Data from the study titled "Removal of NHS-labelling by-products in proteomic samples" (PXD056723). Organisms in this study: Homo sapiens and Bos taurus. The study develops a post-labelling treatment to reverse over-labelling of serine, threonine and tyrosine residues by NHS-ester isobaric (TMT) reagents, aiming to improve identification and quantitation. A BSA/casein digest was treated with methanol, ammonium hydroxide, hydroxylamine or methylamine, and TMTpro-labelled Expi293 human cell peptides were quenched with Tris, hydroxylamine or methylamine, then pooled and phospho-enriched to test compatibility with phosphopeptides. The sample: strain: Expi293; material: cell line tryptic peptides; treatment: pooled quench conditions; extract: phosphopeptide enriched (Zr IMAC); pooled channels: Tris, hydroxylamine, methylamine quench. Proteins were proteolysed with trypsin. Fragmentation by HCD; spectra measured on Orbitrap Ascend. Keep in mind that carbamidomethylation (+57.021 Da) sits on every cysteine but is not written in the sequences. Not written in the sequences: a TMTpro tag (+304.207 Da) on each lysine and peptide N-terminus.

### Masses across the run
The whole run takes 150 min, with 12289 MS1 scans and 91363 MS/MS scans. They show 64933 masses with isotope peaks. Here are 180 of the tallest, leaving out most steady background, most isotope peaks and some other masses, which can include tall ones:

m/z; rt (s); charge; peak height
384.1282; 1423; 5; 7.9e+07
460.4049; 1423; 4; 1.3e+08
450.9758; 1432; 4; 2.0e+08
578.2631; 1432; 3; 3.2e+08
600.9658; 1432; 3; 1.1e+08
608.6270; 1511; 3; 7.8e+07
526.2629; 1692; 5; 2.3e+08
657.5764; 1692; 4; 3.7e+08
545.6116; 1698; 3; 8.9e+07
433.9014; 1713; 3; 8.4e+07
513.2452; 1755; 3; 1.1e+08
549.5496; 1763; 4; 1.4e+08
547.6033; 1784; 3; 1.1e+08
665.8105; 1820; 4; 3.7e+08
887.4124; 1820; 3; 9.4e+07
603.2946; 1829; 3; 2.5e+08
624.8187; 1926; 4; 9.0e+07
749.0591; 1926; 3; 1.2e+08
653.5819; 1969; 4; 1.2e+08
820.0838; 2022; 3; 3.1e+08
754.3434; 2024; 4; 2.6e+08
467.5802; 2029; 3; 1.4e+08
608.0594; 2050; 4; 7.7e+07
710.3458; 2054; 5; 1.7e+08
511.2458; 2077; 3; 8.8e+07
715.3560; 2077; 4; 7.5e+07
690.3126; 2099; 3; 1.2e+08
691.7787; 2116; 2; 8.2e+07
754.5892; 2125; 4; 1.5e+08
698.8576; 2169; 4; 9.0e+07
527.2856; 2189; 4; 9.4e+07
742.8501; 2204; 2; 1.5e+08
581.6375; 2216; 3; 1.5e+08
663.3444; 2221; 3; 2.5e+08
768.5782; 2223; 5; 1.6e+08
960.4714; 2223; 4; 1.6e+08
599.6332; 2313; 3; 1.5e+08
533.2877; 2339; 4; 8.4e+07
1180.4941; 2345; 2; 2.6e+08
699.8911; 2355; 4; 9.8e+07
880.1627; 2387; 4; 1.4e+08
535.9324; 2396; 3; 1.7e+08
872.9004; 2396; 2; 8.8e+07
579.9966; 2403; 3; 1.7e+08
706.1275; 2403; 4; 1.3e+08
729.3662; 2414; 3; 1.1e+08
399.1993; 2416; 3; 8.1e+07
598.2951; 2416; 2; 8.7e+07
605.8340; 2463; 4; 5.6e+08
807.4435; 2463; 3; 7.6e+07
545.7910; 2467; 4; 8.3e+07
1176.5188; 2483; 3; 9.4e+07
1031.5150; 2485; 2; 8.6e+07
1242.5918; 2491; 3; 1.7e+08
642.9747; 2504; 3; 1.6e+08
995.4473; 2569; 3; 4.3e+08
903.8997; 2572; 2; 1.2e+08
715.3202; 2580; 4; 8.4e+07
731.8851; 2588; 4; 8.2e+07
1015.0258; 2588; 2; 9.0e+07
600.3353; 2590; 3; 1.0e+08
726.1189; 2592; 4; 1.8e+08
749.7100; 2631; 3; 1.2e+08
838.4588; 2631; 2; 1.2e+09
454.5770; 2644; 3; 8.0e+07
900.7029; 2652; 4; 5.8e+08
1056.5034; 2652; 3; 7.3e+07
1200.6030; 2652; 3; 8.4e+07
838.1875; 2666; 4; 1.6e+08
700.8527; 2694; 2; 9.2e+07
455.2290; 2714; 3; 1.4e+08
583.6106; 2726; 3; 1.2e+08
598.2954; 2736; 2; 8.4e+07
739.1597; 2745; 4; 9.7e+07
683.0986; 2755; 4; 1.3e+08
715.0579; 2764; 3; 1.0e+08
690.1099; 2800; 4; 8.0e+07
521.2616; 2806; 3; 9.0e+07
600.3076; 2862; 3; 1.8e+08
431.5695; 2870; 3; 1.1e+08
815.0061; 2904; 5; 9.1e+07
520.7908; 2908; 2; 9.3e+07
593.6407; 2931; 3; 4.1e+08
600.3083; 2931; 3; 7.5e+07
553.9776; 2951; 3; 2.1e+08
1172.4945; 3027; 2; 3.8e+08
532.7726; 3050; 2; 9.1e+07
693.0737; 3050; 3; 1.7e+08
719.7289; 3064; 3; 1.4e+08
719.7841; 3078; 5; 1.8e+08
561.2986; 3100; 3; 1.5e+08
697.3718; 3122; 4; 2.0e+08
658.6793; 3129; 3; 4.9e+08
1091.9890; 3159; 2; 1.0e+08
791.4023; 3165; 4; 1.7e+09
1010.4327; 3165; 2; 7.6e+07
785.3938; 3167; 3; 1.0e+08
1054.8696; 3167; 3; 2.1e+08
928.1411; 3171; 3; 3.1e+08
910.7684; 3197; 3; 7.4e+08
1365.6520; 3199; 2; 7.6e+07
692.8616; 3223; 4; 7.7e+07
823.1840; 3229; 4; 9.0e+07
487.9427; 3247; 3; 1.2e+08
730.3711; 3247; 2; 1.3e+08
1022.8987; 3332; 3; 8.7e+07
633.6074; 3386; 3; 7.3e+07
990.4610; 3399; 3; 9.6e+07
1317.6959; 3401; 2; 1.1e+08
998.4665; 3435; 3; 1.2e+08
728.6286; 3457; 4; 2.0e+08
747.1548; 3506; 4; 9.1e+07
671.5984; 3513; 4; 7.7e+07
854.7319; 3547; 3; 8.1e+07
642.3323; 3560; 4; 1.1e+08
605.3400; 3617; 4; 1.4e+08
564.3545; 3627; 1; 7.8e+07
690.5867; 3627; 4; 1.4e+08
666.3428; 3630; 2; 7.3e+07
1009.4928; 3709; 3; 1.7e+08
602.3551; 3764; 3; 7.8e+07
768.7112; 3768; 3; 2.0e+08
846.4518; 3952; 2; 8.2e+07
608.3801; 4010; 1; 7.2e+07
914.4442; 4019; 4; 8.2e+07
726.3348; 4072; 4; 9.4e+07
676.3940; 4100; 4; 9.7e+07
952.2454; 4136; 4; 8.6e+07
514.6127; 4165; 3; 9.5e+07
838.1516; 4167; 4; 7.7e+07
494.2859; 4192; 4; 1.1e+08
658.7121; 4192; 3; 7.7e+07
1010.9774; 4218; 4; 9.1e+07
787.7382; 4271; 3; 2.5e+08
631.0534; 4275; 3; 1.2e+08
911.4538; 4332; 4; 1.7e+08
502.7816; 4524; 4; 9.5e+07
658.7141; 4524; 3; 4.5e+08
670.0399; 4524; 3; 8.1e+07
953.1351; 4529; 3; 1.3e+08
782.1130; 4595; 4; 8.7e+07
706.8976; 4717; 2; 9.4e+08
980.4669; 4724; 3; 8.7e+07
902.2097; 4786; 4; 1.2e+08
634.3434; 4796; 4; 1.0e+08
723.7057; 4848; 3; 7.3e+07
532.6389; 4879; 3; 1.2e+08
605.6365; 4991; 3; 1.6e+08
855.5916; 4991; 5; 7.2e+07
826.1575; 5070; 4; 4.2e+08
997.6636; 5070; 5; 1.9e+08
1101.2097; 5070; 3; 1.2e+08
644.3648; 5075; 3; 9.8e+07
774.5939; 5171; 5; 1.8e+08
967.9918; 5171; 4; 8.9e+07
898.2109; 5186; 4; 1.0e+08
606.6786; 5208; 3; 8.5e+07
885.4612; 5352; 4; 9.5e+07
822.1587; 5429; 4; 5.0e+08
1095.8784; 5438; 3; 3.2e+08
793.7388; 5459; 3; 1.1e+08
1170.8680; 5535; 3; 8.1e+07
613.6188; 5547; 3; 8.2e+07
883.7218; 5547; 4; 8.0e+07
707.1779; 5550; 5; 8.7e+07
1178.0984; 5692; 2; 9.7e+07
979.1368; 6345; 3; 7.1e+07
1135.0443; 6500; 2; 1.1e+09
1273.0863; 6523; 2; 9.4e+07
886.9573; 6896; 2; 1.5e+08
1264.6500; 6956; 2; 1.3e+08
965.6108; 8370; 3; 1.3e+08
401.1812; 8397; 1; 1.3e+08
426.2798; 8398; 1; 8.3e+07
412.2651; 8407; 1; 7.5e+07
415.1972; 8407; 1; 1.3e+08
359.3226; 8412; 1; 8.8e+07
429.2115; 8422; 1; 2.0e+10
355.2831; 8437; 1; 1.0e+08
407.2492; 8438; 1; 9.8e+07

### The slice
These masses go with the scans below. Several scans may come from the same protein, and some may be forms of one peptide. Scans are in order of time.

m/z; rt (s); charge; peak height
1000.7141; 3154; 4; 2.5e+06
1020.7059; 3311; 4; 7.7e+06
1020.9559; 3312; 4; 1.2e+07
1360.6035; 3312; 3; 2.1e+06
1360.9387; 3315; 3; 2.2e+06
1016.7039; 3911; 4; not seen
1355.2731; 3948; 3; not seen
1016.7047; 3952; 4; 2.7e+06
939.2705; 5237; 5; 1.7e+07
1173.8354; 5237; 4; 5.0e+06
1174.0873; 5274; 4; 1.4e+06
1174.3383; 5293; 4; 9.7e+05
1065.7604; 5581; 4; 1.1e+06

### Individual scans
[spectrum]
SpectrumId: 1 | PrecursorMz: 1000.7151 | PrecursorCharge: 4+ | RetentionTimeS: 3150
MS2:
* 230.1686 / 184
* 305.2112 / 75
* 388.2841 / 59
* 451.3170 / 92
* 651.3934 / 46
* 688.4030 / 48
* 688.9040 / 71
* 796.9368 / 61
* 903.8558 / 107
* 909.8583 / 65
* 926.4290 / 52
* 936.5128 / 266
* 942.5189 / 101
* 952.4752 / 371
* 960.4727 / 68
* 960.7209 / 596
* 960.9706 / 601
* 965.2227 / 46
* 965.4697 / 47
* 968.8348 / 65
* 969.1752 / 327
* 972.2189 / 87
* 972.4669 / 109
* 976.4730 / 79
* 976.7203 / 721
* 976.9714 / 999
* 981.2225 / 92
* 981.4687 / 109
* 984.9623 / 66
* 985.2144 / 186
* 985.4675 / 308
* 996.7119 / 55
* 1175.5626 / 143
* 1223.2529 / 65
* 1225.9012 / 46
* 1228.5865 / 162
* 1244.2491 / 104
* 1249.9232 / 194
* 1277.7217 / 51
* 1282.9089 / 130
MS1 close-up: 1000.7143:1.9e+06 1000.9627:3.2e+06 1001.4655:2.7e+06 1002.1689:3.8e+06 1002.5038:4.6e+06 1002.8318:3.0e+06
Ranked matches:
1) GLM[Oxidation]AGGRPEGQY[Phospho]SEDEDTDTDEYKEAK (outside chance, 25%)
2) GLM[Oxidation]AGGRPEGQYS[Phospho]EDEDTDTDEYKEAK (outside chance, 15%)
3) GLM[Oxidation]AGGRPEGQYSEDEDT[Phospho]DTDEYKEAK (outside chance, 5%)
4) GLM[Oxidation]AGGRPEGQYSEDEDTDT[Phospho]DEYKEAK (outside chance, 5%)
From: Chaperone Ric-8A (RIC8A, Q9NPQ8), if the peptide is right
Assignments, taking the likeliest candidate: 451.3170: y1, 651.3934: y3, 688.4030: y6^2, 688.9040: y6^2 isotope

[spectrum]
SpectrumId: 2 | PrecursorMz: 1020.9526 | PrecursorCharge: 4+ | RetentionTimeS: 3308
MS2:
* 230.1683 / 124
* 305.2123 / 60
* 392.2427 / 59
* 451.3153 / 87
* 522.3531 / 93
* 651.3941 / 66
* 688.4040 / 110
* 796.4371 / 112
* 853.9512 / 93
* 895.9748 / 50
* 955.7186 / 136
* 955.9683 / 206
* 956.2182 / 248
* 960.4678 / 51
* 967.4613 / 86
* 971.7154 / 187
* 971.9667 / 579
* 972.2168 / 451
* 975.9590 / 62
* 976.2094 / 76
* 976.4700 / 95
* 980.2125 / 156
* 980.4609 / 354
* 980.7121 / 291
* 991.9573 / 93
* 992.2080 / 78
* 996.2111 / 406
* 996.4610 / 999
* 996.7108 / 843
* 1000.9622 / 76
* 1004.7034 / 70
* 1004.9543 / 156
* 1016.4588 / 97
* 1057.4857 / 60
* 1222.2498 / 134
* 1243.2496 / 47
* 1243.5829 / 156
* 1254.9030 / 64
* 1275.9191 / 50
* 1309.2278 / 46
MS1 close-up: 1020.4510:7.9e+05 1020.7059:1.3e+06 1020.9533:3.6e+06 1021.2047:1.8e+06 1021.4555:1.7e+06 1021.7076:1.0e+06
Ranked matches:
1) GLM[Oxidation]AGGRPEGQYS[Phospho]EDEDT[Phospho]DTDEYKEAK via the M+1 peak (outside chance, 25%)
2) GLM[Oxidation]AGGRPEGQY[Phospho]S[Phospho]EDEDTDTDEYKEAK via the M+1 peak (outside chance, 20%)
3) GLM[Oxidation]AGGRPEGQY[Phospho]SEDEDT[Phospho]DTDEYKEAK via the M+1 peak (outside chance, 10%)
From: Chaperone Ric-8A (RIC8A, Q9NPQ8), if the peptide is right
Assignments, taking the likeliest candidate: 305.2123: tag ion, 451.3153: y1, 522.3531: y2, 651.3941: y3, 688.4040: y6^2, 796.4371: y8^2, 853.9512: y9^2, 996.2111: prec-H3PO4^4, 996.4610: prec-H3PO4^4 isotope, 996.7108: prec-H3PO4^4 2nd isotope, 1004.7034: prec-CH4SO^4, 1004.9543: prec-CH4SO^4 isotope, 1057.4857: y12-H2O^2

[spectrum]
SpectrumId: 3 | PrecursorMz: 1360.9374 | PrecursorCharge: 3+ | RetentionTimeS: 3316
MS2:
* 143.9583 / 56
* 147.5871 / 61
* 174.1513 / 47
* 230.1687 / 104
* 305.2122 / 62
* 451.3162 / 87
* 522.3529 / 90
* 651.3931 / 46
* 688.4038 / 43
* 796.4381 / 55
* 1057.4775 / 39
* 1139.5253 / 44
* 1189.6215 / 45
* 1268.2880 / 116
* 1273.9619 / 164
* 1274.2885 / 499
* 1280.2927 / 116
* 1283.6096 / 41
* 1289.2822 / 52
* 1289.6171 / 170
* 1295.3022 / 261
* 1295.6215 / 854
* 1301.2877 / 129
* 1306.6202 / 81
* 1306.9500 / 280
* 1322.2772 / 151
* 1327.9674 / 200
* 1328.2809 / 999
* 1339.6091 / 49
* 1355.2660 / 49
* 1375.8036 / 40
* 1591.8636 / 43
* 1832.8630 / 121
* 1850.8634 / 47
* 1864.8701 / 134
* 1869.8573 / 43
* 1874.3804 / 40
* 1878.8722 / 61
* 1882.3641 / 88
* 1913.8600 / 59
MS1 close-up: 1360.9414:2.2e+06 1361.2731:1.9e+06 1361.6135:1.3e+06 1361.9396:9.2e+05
Ranked matches:
1) GLM[Oxidation]AGGRPEGQYS[Phospho]EDEDT[Phospho]DTDEYKEAK via the M+1 peak (favoured, 65%)
2) GLM[Oxidation]AGGRPEGQY[Phospho]S[Phospho]EDEDTDTDEYKEAK via the M+1 peak (outside chance, 20%)
3) GLM[Oxidation]AGGRPEGQY[Phospho]SEDEDT[Phospho]DTDEYKEAK via the M+1 peak (outside chance, 5%)
From: Chaperone Ric-8A (RIC8A, Q9NPQ8)
Assignments, taking the likeliest candidate: 305.2122: tag ion, 451.3162: y1, 522.3529: y2, 651.3931: y3, 688.4038: y6^2, 796.4381: y8^2, 1057.4775: y12-H2O^2, 1189.6215: b9, 1375.8036: y6, 1591.8636: y8, 1850.8634: b15-H3PO4

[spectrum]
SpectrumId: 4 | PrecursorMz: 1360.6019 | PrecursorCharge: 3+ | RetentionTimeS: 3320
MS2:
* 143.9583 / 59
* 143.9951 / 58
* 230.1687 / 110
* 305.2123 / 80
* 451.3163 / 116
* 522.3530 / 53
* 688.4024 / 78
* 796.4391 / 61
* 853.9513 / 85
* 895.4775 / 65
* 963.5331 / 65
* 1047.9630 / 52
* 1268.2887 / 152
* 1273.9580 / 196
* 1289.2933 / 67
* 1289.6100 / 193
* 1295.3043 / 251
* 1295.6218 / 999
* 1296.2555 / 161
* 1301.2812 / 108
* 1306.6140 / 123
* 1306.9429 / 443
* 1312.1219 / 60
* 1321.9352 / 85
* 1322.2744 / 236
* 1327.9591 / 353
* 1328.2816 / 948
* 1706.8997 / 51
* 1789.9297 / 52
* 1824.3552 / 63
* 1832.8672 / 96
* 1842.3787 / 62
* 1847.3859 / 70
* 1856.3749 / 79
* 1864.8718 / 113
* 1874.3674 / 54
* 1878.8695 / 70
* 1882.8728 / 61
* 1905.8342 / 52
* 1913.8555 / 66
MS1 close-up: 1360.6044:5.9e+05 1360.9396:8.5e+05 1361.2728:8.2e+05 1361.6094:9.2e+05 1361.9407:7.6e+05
Ranked matches:
1) GLM[Oxidation]AGGRPEGQYS[Phospho]EDEDT[Phospho]DTDEYKEAK (favoured, 80%)
2) GLM[Oxidation]AGGRPEGQY[Phospho]SEDEDT[Phospho]DTDEYKEAK (outside chance, 5%)
From: Chaperone Ric-8A (RIC8A, Q9NPQ8)
Assignments, taking the likeliest candidate: 305.2123: tag ion, 451.3163: y1, 522.3530: y2, 688.4024: y6^2, 796.4391: y8^2, 853.9513: y9^2, 895.4775: y10-H3PO4^2, 963.5331: b7, 1047.9630: b17-H3PO4^2, 1706.8997: y9, 1789.9297: y10-H3PO4

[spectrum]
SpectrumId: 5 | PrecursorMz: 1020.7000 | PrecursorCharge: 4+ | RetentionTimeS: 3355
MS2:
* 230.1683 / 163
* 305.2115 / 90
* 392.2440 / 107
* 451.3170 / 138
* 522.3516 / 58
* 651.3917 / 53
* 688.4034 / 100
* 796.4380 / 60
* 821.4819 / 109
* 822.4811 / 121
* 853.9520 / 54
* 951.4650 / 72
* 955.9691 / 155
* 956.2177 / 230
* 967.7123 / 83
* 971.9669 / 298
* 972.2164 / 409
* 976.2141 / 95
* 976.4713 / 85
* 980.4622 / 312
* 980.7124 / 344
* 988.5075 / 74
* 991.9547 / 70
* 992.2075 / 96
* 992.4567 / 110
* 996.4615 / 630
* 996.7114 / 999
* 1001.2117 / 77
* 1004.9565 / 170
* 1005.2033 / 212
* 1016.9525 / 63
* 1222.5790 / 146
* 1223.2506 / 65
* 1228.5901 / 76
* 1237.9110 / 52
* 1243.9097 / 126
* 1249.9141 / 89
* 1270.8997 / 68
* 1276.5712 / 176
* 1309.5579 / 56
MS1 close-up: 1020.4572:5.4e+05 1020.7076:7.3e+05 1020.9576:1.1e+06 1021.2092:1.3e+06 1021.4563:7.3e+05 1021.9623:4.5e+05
Ranked matches:
1) GLM[Oxidation]AGGRPEGQYS[Phospho]EDEDT[Phospho]DTDEYKEAK (outside chance, 25%)
2) GLM[Oxidation]AGGRPEGQY[Phospho]S[Phospho]EDEDTDTDEYKEAK (outside chance, 20%)
3) GLM[Oxidation]AGGRPEGQY[Phospho]SEDEDT[Phospho]DTDEYKEAK (outside chance, 10%)
From: Chaperone Ric-8A (RIC8A, Q9NPQ8), if the peptide is right
Assignments, taking the likeliest candidate: 305.2115: tag ion, 451.3170: y1, 522.3516: y2, 651.3917: y3, 688.4034: y6^2, 796.4380: y8^2, 853.9520: y9^2

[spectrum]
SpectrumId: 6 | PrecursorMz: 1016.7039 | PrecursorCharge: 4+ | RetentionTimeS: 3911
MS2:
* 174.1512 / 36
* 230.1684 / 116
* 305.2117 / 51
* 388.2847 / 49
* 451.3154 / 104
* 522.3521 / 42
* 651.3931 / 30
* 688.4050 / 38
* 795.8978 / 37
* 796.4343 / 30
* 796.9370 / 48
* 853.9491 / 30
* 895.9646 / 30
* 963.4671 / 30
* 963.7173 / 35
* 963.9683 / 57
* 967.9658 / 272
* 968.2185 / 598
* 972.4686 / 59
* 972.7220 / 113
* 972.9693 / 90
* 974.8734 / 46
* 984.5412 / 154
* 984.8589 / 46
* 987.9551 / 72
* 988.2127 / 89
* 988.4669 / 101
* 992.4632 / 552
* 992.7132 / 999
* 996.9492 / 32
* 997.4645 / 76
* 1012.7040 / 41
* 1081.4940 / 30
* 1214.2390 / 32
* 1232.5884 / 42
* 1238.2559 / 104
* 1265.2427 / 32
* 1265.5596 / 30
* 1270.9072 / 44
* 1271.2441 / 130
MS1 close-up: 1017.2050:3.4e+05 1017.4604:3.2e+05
Ranked matches:
1) GLMAGGRPEGQYS[Phospho]EDEDT[Phospho]DTDEYKEAK (favoured, 70%)
2) GLMAGGRPEGQY[Phospho]S[Phospho]EDEDTDTDEYKEAK (outside chance, 10%)
3) GLMAGGRPEGQY[Phospho]SEDEDT[Phospho]DTDEYKEAK (outside chance, 5%)
From: Chaperone Ric-8A (RIC8A, Q9NPQ8)
Assignments, taking the likeliest candidate: 305.2117: tag ion, 451.3154: y1, 522.3521: y2, 651.3931: y3, 688.4050: y6^2, 795.8978: b13-H3PO4^2, 796.4343: y8^2, 796.9370: y8^2 isotope, 853.9491: y9^2

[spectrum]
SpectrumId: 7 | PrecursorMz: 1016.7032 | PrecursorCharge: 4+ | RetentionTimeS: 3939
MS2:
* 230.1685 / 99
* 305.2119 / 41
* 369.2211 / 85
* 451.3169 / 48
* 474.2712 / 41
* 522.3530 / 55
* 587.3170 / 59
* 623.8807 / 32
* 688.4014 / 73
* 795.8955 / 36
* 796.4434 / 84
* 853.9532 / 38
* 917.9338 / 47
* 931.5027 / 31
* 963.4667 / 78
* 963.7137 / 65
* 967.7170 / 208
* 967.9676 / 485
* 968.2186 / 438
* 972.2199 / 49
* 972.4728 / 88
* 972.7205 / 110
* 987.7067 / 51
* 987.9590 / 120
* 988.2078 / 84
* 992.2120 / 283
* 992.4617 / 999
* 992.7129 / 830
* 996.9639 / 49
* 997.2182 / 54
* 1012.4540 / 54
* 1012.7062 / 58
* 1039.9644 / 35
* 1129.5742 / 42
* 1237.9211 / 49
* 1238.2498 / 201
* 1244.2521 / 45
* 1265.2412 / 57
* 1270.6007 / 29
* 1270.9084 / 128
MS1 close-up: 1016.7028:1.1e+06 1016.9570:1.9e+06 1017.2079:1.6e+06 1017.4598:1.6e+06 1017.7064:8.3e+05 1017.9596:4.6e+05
Ranked matches:
1) GLMAGGRPEGQYS[Phospho]EDEDT[Phospho]DTDEYKEAK (probable, 85%)
2) GLMAGGRPEGQYS[Phospho]EDEDTDT[Phospho]DEYKEAK (outside chance, 5%)
From: Chaperone Ric-8A (RIC8A, Q9NPQ8)
Assignments, taking the likeliest candidate: 305.2119: tag ion, 451.3169: y1, 474.2712: b7^2, 522.3530: y2, 587.3170: b9^2, 623.8807: y5^2, 688.4014: y6^2, 795.8955: b13-H3PO4^2, 796.4434: y8^2, 853.9532: y9^2, 917.9338: b15-H3PO4^2, 992.2120: prec-H3PO4^4, 992.4617: prec-H3PO4^4 isotope, 992.7129: prec-H3PO4^4 2nd isotope, 1012.4540: prec-NH3^4, 1012.7062: prec-NH3^4 isotope, 1039.9644: b17-H3PO4^2

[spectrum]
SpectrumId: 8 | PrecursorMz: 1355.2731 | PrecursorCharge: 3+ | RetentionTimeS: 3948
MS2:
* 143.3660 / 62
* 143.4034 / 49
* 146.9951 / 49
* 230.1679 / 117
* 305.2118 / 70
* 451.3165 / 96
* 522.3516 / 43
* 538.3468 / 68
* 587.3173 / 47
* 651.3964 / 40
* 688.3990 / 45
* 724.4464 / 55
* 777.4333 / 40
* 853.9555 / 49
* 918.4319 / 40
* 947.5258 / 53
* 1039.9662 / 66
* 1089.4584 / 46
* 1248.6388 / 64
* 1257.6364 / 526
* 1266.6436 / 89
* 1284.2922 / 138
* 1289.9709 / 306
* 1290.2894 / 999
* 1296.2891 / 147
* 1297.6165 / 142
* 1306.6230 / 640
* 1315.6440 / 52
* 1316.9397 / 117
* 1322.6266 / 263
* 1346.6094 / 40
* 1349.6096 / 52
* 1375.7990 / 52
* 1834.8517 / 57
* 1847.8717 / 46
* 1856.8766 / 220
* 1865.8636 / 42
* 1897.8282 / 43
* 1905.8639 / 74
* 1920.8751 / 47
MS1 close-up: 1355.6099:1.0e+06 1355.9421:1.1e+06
Same neutral mass as scan 7, at another charge and at about the same time. The peaks in common include that scan's b9^2, y1, y2, y6^2 and y9^2.
Ranked matches:
1) GLMAGGRPEGQYS[Phospho]EDEDT[Phospho]DTDEYKEAK (uncertain, 55%)
2) GLMAGGRPEGQYS[Phospho]EDEDTDT[Phospho]DEYKEAK (outside chance, 35%)
From: Chaperone Ric-8A (RIC8A, Q9NPQ8)
Assignments, taking the likeliest candidate: 305.2118: tag ion, 451.3165: y1, 522.3516: y2, 587.3173: b9^2, 651.3964: y3, 688.3990: y6^2, 853.9555: y9^2, 947.5258: b7, 1039.9662: b17-H3PO4^2, 1322.6266: prec-H3PO4^3, 1349.6096: prec-NH3^3, 1375.7990: y6, 1834.8517: b15-H3PO4

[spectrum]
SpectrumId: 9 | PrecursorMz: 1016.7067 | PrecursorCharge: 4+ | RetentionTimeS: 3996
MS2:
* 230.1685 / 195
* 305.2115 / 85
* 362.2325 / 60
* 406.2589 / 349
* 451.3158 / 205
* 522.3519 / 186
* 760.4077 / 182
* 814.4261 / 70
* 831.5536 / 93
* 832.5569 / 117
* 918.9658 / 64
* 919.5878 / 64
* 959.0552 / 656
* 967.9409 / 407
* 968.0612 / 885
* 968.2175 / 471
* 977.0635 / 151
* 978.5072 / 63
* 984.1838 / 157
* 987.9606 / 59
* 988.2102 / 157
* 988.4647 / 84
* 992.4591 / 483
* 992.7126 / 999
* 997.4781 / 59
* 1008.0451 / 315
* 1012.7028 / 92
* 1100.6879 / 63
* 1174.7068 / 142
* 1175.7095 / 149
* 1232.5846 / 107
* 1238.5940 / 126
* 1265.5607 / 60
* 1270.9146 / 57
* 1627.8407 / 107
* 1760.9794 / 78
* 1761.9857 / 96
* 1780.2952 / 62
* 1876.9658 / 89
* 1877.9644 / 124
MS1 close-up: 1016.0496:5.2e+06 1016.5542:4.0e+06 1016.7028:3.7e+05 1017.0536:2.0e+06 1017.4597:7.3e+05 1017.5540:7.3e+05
Ranked matches:
1) GLMAGGRPEGQYS[Phospho]EDEDTDT[Phospho]DEYKEAK (outside chance, 10%)
2) GLMAGGRPEGQYS[Phospho]EDEDT[Phospho]DTDEYKEAK (outside chance, 10%)
3) GLMAGGRPEGQY[Phospho]SEDEDTDTDEY[Phospho]KEAK (outside chance, 10%)
4) GLMAGGRPEGQY[Phospho]S[Phospho]EDEDTDTDEYKEAK (outside chance, 10%)
From: Chaperone Ric-8A (RIC8A, Q9NPQ8), if the peptide is right
Assignments, taking the likeliest candidate: 362.2325: b1, 451.3158: y1, 522.3519: y2

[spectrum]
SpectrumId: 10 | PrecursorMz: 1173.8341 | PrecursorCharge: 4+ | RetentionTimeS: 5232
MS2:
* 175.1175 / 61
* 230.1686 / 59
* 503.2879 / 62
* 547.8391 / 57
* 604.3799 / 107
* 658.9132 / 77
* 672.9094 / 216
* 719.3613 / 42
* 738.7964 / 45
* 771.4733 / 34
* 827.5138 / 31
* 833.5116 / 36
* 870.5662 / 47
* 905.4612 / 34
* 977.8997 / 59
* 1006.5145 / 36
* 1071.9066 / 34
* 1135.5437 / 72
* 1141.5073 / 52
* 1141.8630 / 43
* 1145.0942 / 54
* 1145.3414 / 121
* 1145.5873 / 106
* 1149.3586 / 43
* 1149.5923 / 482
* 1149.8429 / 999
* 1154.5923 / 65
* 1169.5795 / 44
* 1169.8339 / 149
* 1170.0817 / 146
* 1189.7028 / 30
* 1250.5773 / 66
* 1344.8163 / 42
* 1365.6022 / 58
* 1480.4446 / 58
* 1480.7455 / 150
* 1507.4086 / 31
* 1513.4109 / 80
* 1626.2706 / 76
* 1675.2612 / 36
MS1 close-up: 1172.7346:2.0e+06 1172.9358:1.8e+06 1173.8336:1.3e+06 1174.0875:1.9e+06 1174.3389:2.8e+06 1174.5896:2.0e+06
Ranked matches:
1) KTQQLHPVLQKPSVFGNDS[Phospho]DDDDETSVSESLQR (uncertain, 55%)
2) KTQQLHPVLQKPS[Phospho]VFGNDSDDDDETSVSESLQR (outside chance, 35%)
From: Nuclear speckle splicing regulatory protein 1 (NSRP1, Q9H0G5)
Assignments, taking the likeliest candidate: 175.1175: y1, 503.2879: y4, 547.8391: b4^2, 604.3799: b5^2, 672.9094: b6^2, 719.3613: y6, 738.7964: b11^3, 827.5138: b9^2, 870.5662: PVLQK internal, 905.4612: y8, 1006.5145: y9, 1135.5437: y10, 1169.5795: prec-NH3^4, 1169.8339: prec-NH3^4 isotope, 1170.0817: prec-NH3^4 2nd isotope, 1250.5773: y11, 1344.8163: b6, 1365.6022: y12

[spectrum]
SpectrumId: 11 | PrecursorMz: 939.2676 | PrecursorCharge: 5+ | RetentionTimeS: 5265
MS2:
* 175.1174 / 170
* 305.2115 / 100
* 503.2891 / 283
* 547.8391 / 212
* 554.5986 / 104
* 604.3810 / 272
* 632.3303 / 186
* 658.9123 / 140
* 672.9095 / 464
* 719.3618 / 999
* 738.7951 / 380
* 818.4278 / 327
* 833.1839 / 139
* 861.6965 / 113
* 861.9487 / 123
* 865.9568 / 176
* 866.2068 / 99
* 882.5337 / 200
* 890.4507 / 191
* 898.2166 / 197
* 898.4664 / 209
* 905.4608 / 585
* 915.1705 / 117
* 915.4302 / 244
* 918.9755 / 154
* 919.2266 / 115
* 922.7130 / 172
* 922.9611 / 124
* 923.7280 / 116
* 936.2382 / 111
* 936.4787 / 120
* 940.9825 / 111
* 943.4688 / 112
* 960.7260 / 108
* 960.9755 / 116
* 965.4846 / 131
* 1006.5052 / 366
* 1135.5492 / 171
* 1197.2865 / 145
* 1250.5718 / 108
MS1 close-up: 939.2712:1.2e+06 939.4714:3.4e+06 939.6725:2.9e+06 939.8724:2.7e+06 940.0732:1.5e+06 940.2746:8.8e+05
Ranked matches:
1) KTQQLHPVLQKPSVFGNDS[Phospho]DDDDETSVSESLQR (uncertain, 55%)
2) KTQQLHPVLQKPS[Phospho]VFGNDSDDDDETSVSESLQR (outside chance, 35%)
From: Nuclear speckle splicing regulatory protein 1 (NSRP1, Q9H0G5)
Assignments, taking the likeliest candidate: 175.1174: y1, 305.2115: tag ion, 503.2891: y4, 547.8391: b4^2, 604.3810: b5^2, 632.3303: y5, 672.9095: b6^2, 719.3618: y6, 738.7951: b11^3, 818.4278: y7, 833.1839: b14^3, 882.5337: b10-H2O^2, 905.4608: y8, 1006.5052: y9, 1135.5492: y10, 1250.5718: y11

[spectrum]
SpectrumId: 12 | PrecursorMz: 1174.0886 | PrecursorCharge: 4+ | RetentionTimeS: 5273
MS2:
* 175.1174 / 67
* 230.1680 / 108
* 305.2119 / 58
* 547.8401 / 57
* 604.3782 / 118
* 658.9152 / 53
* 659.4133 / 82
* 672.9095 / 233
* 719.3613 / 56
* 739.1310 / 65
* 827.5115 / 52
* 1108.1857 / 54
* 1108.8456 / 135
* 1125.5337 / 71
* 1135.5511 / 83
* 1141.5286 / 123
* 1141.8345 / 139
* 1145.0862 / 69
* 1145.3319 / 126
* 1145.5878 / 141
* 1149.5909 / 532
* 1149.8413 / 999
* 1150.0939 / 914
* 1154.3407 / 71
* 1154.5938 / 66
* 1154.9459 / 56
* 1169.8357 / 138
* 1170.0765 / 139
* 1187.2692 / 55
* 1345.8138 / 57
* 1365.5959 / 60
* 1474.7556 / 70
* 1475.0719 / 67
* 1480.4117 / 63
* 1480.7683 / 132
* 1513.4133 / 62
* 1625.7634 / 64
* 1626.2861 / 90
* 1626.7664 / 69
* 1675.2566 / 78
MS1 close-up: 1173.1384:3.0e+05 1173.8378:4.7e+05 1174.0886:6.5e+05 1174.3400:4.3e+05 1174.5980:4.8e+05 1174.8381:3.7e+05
Ranked matches:
1) KTQQLHPVLQKPSVFGNDS[Phospho]DDDDETSVSESLQR via the M+1 peak (uncertain, 45%)
2) KTQQLHPVLQKPS[Phospho]VFGNDSDDDDETSVSESLQR via the M+1 peak (outside chance, 30%)
3) KTQQLHPVLQ[Deamidated]KPSVFGNDS[Phospho]DDDDETSVSESLQR (outside chance, 5%)
4) KTQQLHPVLQKPSVFGN[Deamidated]DS[Phospho]DDDDETSVSESLQR (outside chance, 5%)
From: Nuclear speckle splicing regulatory protein 1 (NSRP1, Q9H0G5)
Assignments, taking the likeliest candidate: 175.1174: y1, 305.2119: tag ion, 547.8401: b4^2, 604.3782: b5^2, 672.9095: b6^2, 719.3613: y6, 827.5115: b9^2, 1135.5511: y10, 1365.5959: y12, 1625.7634: y27-H3PO4^2

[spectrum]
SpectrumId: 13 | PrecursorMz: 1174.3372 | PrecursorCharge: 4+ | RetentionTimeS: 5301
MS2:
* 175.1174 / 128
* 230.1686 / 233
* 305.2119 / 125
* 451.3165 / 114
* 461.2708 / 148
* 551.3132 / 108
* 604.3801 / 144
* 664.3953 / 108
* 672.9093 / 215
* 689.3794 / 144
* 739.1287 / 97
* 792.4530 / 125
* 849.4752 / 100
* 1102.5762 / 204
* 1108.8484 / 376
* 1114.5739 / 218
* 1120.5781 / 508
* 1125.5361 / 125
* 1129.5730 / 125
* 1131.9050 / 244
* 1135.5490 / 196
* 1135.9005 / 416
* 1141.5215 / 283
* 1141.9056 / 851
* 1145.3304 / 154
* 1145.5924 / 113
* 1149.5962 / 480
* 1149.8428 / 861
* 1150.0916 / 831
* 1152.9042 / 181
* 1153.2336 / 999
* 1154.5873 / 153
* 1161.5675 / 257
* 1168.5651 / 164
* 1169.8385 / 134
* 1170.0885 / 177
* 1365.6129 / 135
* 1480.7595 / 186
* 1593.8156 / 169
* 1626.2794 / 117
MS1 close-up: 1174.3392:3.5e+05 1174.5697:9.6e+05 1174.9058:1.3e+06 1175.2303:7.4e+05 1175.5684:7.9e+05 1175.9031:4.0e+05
Ranked matches:
1) KTQQLHPVLQKPSVFGNDS[Phospho]DDDDETSVSESLQR via the M+2 peak (outside chance, 30%)
2) KTQQLHPVLQKPS[Phospho]VFGNDSDDDDETSVSESLQR via the M+2 peak (outside chance, 20%)
From: Nuclear speckle splicing regulatory protein 1 (NSRP1, Q9H0G5), if the peptide is right
Assignments, taking the likeliest candidate: 175.1174: y1, 305.2119: tag ion, 604.3801: b5^2, 664.3953: b6-NH3^2, 672.9093: b6^2, 1135.5490: y10, 1365.6129: y12

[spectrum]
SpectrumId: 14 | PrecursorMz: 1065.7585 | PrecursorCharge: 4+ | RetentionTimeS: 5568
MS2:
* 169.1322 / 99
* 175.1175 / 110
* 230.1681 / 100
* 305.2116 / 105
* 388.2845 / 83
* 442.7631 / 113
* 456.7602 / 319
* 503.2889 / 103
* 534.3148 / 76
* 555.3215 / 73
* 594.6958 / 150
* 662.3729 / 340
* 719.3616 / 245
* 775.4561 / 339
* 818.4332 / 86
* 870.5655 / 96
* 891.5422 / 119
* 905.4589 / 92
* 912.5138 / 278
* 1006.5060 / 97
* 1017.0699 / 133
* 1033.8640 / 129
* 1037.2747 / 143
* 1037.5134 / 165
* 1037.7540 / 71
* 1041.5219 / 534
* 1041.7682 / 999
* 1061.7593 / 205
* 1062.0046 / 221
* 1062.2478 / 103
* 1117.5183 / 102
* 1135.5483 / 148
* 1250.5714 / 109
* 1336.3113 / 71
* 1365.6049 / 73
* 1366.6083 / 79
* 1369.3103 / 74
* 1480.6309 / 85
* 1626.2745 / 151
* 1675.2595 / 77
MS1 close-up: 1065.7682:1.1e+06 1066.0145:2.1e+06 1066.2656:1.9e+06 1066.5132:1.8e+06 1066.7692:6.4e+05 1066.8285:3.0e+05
Ranked matches:
1) TQQLHPVLQKPS[Phospho]VFGNDSDDDDETSVSESLQR (uncertain, 55%)
2) TQQLHPVLQKPSVFGNDS[Phospho]DDDDETSVSESLQR (uncertain, 45%)
From: Nuclear speckle splicing regulatory protein 1 (NSRP1, Q9H0G5)
Assignments, taking the likeliest candidate: 175.1175: y1, 305.2116: tag ion, 456.7602: b5^2, 503.2889: y4, 534.3148: b2, 594.6958: b10^3, 662.3729: b3, 719.3616: y6, 775.4561: b4, 818.4332: y7, 870.5655: PVLQK internal, 891.5422: b10^2, 905.4589: y8, 912.5138: b5, 1006.5060: y9, 1135.5483: y10, 1250.5714: y11, 1365.6049: y12, 1366.6083: y12 isotope, 1480.6309: y13

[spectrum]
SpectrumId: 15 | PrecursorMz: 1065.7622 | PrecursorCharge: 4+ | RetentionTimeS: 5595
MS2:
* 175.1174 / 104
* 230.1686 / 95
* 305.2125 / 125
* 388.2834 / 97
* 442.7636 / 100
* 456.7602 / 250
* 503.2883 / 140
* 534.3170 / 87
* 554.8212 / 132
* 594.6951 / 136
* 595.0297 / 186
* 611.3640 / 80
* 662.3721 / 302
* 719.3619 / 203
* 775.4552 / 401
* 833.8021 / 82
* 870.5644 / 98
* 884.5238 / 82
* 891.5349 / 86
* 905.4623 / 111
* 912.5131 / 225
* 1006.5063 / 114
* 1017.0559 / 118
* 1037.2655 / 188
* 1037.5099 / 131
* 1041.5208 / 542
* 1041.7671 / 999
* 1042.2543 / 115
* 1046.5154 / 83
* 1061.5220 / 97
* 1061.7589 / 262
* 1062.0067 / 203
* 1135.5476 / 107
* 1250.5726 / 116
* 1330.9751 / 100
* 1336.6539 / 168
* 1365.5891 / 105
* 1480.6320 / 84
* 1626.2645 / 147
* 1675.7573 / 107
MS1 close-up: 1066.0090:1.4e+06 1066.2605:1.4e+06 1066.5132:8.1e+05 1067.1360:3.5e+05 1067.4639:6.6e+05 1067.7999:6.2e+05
Ranked matches:
1) TQQLHPVLQKPS[Phospho]VFGNDSDDDDETSVSESLQR (uncertain, 55%)
2) TQQLHPVLQKPSVFGNDS[Phospho]DDDDETSVSESLQR (uncertain, 45%)
From: Nuclear speckle splicing regulatory protein 1 (NSRP1, Q9H0G5)
Assignments, taking the likeliest candidate: 175.1174: y1, 305.2125: tag ion, 456.7602: b5^2, 503.2883: y4, 534.3170: b2, 554.8212: b7^2, 594.6951: b10^3, 595.0297: b10^3 isotope, 611.3640: b8^2, 662.3721: b3, 719.3619: y6, 775.4552: b4, 870.5644: PVLQK internal, 884.5238: a5, 891.5349: b10^2, 905.4623: y8, 912.5131: b5, 1006.5063: y9, 1135.5476: y10, 1250.5726: y11, 1365.5891: y12, 1480.6320: y13

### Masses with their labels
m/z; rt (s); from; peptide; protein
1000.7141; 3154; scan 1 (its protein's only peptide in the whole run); GLM[Oxidation]AGGRPEGQY[Phospho]SEDEDTDTDEYKEAK (only a guess); RIC8A, if the peptide is right (rests on one peptide)
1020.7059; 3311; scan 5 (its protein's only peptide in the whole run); GLM[Oxidation]AGGRPEGQYS[Phospho]EDEDT[Phospho]DTDEYKEAK (only a guess); RIC8A, if the peptide is right (rests on one peptide)
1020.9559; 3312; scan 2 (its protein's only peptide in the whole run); GLM[Oxidation]AGGRPEGQYS[Phospho]EDEDT[Phospho]DTDEYKEAK via the M+1 peak (only a guess); RIC8A, if the peptide is right (rests on one peptide)
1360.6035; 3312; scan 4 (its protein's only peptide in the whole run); GLM[Oxidation]AGGRPEGQYS[Phospho]EDEDT[Phospho]DTDEYKEAK (site uncertain); RIC8A (rests on one peptide)
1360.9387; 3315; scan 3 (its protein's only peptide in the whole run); GLM[Oxidation]AGGRPEGQYS[Phospho]EDEDT[Phospho]DTDEYKEAK via the M+1 peak (site uncertain); RIC8A (rests on one peptide)
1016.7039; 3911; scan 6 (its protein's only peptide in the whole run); GLMAGGRPEGQYS[Phospho]EDEDT[Phospho]DTDEYKEAK (site uncertain); RIC8A (rests on one peptide)
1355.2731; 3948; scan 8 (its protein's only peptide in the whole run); GLMAGGRPEGQYS[Phospho]EDEDT[Phospho]DTDEYKEAK (site uncertain); RIC8A (rests on one peptide)
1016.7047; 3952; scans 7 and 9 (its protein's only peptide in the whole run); GLMAGGRPEGQYS[Phospho]EDEDT[Phospho]DTDEYKEAK (site uncertain); RIC8A (rests on one peptide)
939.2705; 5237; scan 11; KTQQLHPVLQKPSVFGNDS[Phospho]DDDDETSVSESLQR (site uncertain); NSRP1
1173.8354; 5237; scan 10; KTQQLHPVLQKPSVFGNDS[Phospho]DDDDETSVSESLQR (site uncertain); NSRP1
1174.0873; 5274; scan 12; KTQQLHPVLQKPSVFGNDS[Phospho]DDDDETSVSESLQR via the M+1 peak (modification uncertain); NSRP1
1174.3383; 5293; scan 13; KTQQLHPVLQKPSVFGNDS[Phospho]DDDDETSVSESLQR via the M+2 peak (only a guess); NSRP1, if the peptide is right
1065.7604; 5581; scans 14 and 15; TQQLHPVLQKPS[Phospho]VFGNDSDDDDETSVSESLQR (site uncertain); NSRP1

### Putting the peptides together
- Scans 10, 11, 12, 14 and 15: 2 peptides of Nuclear speckle splicing regulatory protein 1 (NSRP1, Q9H0G5). These scans cover residues 15-47 of its 558 residues. Scan 13 may belong here too.